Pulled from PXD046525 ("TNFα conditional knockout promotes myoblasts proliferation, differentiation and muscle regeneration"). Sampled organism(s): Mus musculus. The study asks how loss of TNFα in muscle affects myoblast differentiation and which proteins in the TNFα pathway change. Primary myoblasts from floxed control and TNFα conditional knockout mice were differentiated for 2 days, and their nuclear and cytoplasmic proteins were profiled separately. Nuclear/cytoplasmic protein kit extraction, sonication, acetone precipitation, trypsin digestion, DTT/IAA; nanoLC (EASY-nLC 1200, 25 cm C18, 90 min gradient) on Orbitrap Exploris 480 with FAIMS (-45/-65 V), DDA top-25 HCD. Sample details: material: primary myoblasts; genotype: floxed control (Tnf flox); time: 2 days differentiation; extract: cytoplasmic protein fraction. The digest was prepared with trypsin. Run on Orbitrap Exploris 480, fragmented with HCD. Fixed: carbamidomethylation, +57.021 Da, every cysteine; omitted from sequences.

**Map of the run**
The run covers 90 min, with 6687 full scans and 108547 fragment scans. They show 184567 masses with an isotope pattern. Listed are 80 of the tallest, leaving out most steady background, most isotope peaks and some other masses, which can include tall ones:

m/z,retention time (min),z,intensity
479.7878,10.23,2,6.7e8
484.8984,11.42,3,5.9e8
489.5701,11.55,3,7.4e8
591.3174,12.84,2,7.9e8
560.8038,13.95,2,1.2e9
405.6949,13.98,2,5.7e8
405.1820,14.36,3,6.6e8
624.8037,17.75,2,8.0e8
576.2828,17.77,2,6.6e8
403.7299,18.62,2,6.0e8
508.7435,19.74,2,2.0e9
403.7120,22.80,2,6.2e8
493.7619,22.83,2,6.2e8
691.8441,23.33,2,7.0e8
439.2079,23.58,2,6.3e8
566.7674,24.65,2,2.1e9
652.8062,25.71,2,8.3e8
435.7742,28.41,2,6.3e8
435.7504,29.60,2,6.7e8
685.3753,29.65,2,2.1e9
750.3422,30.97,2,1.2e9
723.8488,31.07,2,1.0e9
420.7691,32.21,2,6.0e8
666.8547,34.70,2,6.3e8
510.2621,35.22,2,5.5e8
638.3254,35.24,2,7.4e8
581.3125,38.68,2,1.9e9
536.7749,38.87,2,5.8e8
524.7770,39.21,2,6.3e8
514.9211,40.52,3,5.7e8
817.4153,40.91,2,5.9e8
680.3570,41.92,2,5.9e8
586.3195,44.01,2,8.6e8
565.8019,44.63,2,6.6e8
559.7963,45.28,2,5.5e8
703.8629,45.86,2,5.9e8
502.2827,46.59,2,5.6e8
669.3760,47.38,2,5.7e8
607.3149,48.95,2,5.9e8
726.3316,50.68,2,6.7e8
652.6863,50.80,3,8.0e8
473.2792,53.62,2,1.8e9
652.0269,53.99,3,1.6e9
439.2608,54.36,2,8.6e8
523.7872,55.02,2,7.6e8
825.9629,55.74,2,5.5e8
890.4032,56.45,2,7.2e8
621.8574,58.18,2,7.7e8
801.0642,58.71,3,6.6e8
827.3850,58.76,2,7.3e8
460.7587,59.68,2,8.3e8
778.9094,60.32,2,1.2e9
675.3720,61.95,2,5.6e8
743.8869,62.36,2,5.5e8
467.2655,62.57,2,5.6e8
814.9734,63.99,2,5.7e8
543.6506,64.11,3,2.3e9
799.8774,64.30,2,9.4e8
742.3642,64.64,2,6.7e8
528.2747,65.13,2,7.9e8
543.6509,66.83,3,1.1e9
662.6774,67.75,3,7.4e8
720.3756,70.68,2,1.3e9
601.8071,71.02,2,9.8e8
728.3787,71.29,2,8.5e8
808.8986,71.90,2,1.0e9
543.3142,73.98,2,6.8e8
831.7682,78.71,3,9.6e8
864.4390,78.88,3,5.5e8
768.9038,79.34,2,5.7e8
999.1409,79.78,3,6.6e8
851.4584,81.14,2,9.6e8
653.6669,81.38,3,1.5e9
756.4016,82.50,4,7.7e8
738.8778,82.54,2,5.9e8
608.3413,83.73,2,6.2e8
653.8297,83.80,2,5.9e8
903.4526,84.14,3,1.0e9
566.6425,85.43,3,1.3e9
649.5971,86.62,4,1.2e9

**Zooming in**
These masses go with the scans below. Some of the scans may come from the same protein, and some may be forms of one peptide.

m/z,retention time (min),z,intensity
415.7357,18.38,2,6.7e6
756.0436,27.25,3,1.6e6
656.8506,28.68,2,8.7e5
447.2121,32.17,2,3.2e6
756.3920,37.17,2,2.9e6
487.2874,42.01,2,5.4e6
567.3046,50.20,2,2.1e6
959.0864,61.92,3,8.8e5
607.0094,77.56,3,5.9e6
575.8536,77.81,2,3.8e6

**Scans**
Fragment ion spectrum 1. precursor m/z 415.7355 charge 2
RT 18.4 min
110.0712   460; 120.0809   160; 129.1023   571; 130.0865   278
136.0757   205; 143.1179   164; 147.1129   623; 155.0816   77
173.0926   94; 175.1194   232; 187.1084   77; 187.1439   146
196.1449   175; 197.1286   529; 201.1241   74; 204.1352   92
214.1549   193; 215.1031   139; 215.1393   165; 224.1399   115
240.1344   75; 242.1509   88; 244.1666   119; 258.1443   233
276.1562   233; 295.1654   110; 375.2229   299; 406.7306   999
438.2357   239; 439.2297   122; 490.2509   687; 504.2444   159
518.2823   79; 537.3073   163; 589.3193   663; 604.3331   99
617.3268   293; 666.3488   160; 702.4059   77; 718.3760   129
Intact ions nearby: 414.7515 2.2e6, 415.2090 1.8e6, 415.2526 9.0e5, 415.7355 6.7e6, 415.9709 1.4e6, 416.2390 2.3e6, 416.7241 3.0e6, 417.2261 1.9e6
ID: QLVDVEK - almost certain
Protein: Ufm1-specific protease 2 (Ufsp2, Q99K23)
Peaks accounted for: 129.1023 [y_1-H2O], 130.0865 [y_1-NH3], 147.1129 [y_1], 187.1084 [int(VD-CO)], 214.1549 [a_2], 215.1031 [int(VD)], 224.1399 [b_2-H2O], 242.1509 [b_2], 258.1443 [y_2-H2O], 276.1562 [y_2], 295.1654 [y_5^2+], 375.2229 [y_3], 406.7306 [precursor-H2O^2+], 438.2357 [b_4-H2O], 490.2509 [y_4], 537.3073 [b_5-H2O], 589.3193 [y_5], 666.3488 [b_6-H2O], 702.4059 [y_6]

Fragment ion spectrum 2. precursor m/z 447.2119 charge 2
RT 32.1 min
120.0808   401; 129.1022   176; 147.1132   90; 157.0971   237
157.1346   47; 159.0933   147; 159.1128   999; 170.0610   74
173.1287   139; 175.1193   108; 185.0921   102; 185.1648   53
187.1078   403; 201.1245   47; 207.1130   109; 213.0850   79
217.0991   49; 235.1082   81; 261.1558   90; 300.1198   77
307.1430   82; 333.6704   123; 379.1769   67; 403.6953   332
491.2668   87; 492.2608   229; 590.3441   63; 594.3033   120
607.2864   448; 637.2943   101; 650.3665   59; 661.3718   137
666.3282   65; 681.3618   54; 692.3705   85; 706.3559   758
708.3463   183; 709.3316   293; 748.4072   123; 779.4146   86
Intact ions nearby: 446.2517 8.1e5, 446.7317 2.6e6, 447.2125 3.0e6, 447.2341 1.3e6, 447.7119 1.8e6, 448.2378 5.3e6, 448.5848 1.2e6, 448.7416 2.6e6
ID: SPDFWNK - almost certain
Protein: Ufm1-specific protease 2 (Ufsp2, Q99K23)
Peaks accounted for: 120.0808 [imm. F], 129.1022 [y_1-H2O], 147.1132 [y_1], 157.0971 [a_2], 159.0933 [imm. W], 185.0921 [b_2], 261.1558 [y_2], 300.1198 [b_3], 403.6953 [y_6^2+], 594.3033 [y_4], 709.3316 [y_5]

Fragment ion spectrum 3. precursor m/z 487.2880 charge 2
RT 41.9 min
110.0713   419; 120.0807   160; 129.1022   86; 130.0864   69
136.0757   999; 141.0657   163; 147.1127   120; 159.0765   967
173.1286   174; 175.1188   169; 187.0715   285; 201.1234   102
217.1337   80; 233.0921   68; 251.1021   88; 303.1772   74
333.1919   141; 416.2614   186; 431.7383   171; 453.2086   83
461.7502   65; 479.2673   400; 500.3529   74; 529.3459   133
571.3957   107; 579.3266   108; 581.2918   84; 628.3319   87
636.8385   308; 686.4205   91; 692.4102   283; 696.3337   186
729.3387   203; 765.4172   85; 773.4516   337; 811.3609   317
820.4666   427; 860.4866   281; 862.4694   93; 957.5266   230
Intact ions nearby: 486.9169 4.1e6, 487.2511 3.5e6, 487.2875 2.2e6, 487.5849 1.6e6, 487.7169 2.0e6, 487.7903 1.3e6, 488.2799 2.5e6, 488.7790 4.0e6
ID: LSSDALVLR - almost certain
Protein: Ufm1-specific protease 2 (Ufsp2, Q99K23)
Peaks accounted for: 173.1286 [a_2], 175.1188 [y_1], 201.1234 [b_2], 500.3529 [y_4], 571.3957 [y_5], 686.4205 [y_6], 773.4516 [y_7], 860.4866 [y_8]
Probably mixed in: DADSIHQYLLQR (3+, m/z 486.92): 187.0715 [b_2], 303.1772 [y_2], 416.2614 [y_3], 529.3459 [y_4], 692.4102 [y_5], 820.4666 [y_6], 957.5266 [y_7]

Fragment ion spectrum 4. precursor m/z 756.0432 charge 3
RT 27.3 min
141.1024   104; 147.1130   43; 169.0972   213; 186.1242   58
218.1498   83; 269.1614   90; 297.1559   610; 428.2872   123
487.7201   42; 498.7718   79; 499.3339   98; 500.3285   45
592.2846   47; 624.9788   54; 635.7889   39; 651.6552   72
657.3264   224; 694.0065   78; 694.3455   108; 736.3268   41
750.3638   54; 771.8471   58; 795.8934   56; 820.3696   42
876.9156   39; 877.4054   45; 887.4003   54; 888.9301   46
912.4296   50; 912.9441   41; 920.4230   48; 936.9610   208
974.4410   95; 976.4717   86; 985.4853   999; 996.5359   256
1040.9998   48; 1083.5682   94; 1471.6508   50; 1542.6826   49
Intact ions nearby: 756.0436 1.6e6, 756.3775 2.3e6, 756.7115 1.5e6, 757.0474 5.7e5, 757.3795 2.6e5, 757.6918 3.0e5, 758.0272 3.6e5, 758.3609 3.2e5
ID: PAQPPNAGESPHSPGVEDAPIAK - highly likely
Protein: LIM domain and actin-binding protein 1 (Lima1, Q9ERG0)
Peaks accounted for: 141.1024 [a_2], 147.1130 [y_1], 169.0972 [b_2], 218.1498 [y_2], 269.1614 [a_3], 297.1559 [b_3], 428.2872 [y_4], 498.7718 [y_10^2+], 592.2846 [b_12^2+], 635.7889 [b_13^2+], 657.3264 [y_20^3+], 694.3455 [y_14-NH3^2+], 750.3638 [precursor-NH3^3+], 795.8934 [y_16^2+], 936.9610 [y_19^2+], 976.4717 [y_20-H2O^2+], 985.4853 [y_20^2+], 996.5359 [y_10], 1040.9998 [y_21-NH3^2+], 1083.5682 [y_11]

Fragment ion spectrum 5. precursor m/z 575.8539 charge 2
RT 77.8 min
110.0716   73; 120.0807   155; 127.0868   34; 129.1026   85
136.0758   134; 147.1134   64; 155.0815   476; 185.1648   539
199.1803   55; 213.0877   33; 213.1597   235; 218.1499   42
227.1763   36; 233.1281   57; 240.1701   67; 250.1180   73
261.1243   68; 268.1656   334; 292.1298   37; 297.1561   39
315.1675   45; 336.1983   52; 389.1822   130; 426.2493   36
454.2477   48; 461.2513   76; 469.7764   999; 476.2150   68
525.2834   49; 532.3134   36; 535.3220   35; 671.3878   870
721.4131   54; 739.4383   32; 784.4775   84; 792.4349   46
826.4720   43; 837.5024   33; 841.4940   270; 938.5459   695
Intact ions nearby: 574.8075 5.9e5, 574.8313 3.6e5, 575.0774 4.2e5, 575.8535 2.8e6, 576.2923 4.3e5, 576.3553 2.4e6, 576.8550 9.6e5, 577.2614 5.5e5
ID: IVPGLPLGWAK - almost certain
Protein: Ubiquitin carboxyl-terminal hydrolase 8 (Usp8, Q80U87)
Peaks accounted for: 127.0868 [int(PG-CO)], 129.1026 [y_1-H2O], 147.1134 [y_1], 155.0815 [int(PG)], 185.1648 [a_2], 213.1597 [b_2], 218.1499 [y_2], 268.1656 [int(PGL)], 336.1983 [y_6^2+], 454.2477 [int(PLGW)], 461.2513 [y_4], 469.7764 [y_9^2+], 525.2834 [int(PLGWA)], 535.3220 [int(PGLPLG)], 671.3878 [y_6], 784.4775 [y_7], 841.4940 [y_8], 938.5459 [y_9]

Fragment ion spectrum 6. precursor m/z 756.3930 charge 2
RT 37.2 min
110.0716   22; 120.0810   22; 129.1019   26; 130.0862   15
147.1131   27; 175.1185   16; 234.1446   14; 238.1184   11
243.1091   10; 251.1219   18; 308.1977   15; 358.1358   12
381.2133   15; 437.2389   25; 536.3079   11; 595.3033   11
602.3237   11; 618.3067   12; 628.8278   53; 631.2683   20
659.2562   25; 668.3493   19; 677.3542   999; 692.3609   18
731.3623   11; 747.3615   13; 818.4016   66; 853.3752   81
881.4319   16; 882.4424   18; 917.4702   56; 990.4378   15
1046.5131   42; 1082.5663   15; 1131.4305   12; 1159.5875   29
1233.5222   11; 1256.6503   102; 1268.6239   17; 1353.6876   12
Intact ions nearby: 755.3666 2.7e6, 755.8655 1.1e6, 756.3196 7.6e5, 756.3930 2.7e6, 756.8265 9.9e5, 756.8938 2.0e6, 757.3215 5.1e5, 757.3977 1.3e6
ID: ASPPLEVSEEQVAR - almost certain
Protein: Ubiquitin-associated domain-containing protein 2 (Ubac2, Q8R1K1)
Peaks accounted for: 175.1185 [y_1], 238.1184 [b_3-H2O], 308.1977 [int(PPL)], 437.2389 [int(PPLE)], 536.3079 [int(PPLEV)], 595.3033 [b_6], 602.3237 [y_5], 628.8278 [y_11^2+], 668.3493 [y_12-H2O^2+], 677.3542 [y_12^2+], 731.3623 [y_6], 818.4016 [y_7], 917.4702 [y_8], 1046.5131 [y_9], 1159.5875 [y_10], 1256.6503 [y_11], 1353.6876 [y_12]
Probably mixed in: FMDQHPEMDFSK (2+, m/z 756.32): 147.1131 [y_1], 234.1446 [y_2], 381.2133 [y_3], 659.2562 [b_5], 853.3752 [y_7], 990.4378 [y_8], 1233.5222 [y_10]

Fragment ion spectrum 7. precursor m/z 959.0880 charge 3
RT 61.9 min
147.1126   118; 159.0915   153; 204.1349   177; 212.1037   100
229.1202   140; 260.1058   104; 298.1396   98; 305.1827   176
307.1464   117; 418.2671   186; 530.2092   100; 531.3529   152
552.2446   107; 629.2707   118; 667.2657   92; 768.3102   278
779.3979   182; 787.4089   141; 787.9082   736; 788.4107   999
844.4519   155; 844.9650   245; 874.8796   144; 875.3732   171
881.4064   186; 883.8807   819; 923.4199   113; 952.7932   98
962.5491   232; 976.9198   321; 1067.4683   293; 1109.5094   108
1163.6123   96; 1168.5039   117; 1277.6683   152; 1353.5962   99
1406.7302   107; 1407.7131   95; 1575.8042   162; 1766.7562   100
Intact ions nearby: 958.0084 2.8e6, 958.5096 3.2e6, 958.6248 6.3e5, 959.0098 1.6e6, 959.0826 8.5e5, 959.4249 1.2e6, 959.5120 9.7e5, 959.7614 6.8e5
ID: VCNSSVYLWPNSDANTGELTDSSACK - highly likely
Protein: Ufm1-specific protease 2 (Ufsp2, Q99K23)
Peaks accounted for: 147.1126 [y_1], 159.0915 [imm. W], 212.1037 [int(PN)], 260.1058 [b_2], 307.1464 [y_2], 530.2092 [b_5-H2O], 552.2446 [y_5], 629.2707 [b_6-H2O], 667.2657 [y_6], 768.3102 [y_7], 874.8796 [y_17-H2O^2+], 875.3732 [y_17-NH3^2+], 881.4064 [y_8], 883.8807 [y_17^2+], 923.4199 [b_8], 976.9198 [y_18^2+], 1067.4683 [y_10], 1109.5094 [b_9], 1168.5039 [y_11], 1353.5962 [y_13], 1766.7562 [y_17]

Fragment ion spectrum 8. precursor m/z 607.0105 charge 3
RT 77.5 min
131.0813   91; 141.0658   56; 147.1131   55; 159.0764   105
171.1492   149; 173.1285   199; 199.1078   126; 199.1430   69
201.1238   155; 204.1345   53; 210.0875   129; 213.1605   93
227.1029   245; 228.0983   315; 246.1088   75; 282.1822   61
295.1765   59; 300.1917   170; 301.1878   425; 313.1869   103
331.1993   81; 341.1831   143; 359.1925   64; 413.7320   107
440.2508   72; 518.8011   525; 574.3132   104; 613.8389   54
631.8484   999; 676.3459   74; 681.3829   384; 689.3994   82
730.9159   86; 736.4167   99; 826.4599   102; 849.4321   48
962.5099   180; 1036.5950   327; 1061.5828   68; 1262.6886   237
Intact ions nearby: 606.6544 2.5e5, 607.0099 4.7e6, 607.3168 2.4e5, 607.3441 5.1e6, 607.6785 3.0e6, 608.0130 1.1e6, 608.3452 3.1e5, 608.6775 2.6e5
ID: GTSIVVPEPLHFQLPGK - almost certain
Protein: Ufm1-specific protease 2 (Ufsp2, Q99K23)
Peaks accounted for: 131.0813 [a_2], 141.0658 [b_2-H2O], 147.1131 [y_1], 159.0764 [b_2], 171.1492 [int(VV-CO)], 173.1285 [int(SI-CO)], 199.1078 [int(PE-CO)], 199.1430 [int(VV)], 201.1238 [int(SI)], 204.1345 [y_2], 213.1605 [int(IV)], 227.1029 [int(PE)], 228.0983 [b_3-H2O], 246.1088 [b_3], 282.1822 [int(SIV-H2O)], 300.1917 [int(SIV)], 301.1878 [y_3], 331.1993 [a_4], 341.1831 [b_4-H2O], 359.1925 [b_4], 413.7320 [y_7^2+], 440.2508 [b_5-H2O], 518.8011 [y_9^2+], 574.3132 [y_10-H2O^2+], 631.8484 [y_11^2+], 681.3829 [y_12^2+], 689.3994 [y_6], 730.9159 [y_13^2+], 736.4167 [int(PLHFQL)], 826.4599 [y_7], 1036.5950 [y_9], 1262.6886 [y_11]

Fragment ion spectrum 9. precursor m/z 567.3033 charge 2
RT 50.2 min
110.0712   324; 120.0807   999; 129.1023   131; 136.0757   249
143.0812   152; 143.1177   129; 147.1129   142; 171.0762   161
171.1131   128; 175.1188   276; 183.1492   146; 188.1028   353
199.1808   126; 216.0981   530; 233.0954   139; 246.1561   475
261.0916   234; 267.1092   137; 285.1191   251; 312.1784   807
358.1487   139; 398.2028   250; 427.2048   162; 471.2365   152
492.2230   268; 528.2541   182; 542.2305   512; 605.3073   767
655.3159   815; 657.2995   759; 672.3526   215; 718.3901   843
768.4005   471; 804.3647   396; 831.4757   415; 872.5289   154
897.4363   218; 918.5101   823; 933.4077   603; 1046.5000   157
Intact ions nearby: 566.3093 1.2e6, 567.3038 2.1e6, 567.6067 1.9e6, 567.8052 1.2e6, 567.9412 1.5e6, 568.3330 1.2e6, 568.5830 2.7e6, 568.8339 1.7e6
ID: NTSLIIMDAR - almost certain
Protein: Ubiquitin carboxyl-terminal hydrolase 8 (Usp8, Q80U87)
Peaks accounted for: 175.1188 [y_1], 188.1028 [a_2], 216.0981 [b_2], 246.1561 [y_2], 285.1191 [b_3-H2O], 398.2028 [b_4-H2O], 492.2230 [y_4], 605.3073 [y_5], 718.3901 [y_6], 831.4757 [y_7], 918.5101 [y_8]

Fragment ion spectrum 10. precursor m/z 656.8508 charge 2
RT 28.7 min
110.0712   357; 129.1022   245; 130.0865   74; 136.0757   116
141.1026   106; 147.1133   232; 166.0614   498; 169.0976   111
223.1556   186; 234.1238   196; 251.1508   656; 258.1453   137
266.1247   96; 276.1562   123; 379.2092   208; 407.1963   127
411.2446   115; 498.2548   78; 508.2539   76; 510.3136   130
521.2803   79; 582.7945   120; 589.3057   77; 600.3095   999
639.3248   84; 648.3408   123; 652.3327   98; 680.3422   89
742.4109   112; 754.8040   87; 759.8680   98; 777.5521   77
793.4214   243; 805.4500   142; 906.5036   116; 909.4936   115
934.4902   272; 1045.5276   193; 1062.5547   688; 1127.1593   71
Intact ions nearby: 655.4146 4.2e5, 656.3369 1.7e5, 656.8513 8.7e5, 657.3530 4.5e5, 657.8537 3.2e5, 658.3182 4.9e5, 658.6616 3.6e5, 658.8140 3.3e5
ID: IHQETALLMEK - almost certain
Protein: Ubiquitin carboxyl-terminal hydrolase 8 (Usp8, Q80U87)
Peaks accounted for: 110.0712 [imm. H], 129.1022 [y_1-H2O], 130.0865 [y_1-NH3], 147.1133 [y_1], 223.1556 [a_2], 251.1508 [b_2], 258.1453 [y_2-H2O], 266.1247 [int(HQ)], 276.1562 [y_2], 379.2092 [b_3], 407.1963 [y_3], 508.2539 [b_4], 600.3095 [y_10^2+], 648.3408 [precursor-NH3^2+], 680.3422 [b_6], 793.4214 [b_7], 805.4500 [y_7], 906.5036 [b_8], 934.4902 [y_8], 1045.5276 [y_9-NH3], 1062.5547 [y_9]

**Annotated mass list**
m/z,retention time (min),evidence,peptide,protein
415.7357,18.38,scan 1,QLVDVEK,Ufsp2
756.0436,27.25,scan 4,PAQPPNAGESPHSPGVEDAPIAK,Lima1
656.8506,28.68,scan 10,IHQETALLMEK,Usp8
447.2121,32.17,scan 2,SPDFWNK,Ufsp2
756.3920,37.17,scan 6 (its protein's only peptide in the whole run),ASPPLEVSEEQVAR,Ubac2 (rests on one peptide)
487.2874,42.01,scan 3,LSSDALVLR,Ufsp2
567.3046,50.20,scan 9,NTSLIIMDAR,Usp8
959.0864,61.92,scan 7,VCNSSVYLWPNSDANTGELTDSSACK,Ufsp2
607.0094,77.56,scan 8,GTSIVVPEPLHFQLPGK,Ufsp2
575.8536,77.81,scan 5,IVPGLPLGWAK,Usp8

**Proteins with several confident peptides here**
- Scans 1, 2, 3, 7 and 8: 5 peptides of Ufm1-specific protease 2 (Ufsp2, Q99K23). These scans cover residues 40-74, 168-174, 182-198 and 440-446 of its 461 residues.
- Scans 5, 9 and 10: 3 peptides of Ubiquitin carboxyl-terminal hydrolase 8 (Usp8, Q80U87). These scans cover residues 196-205, 459-469 and 609-619 of its 1080 residues.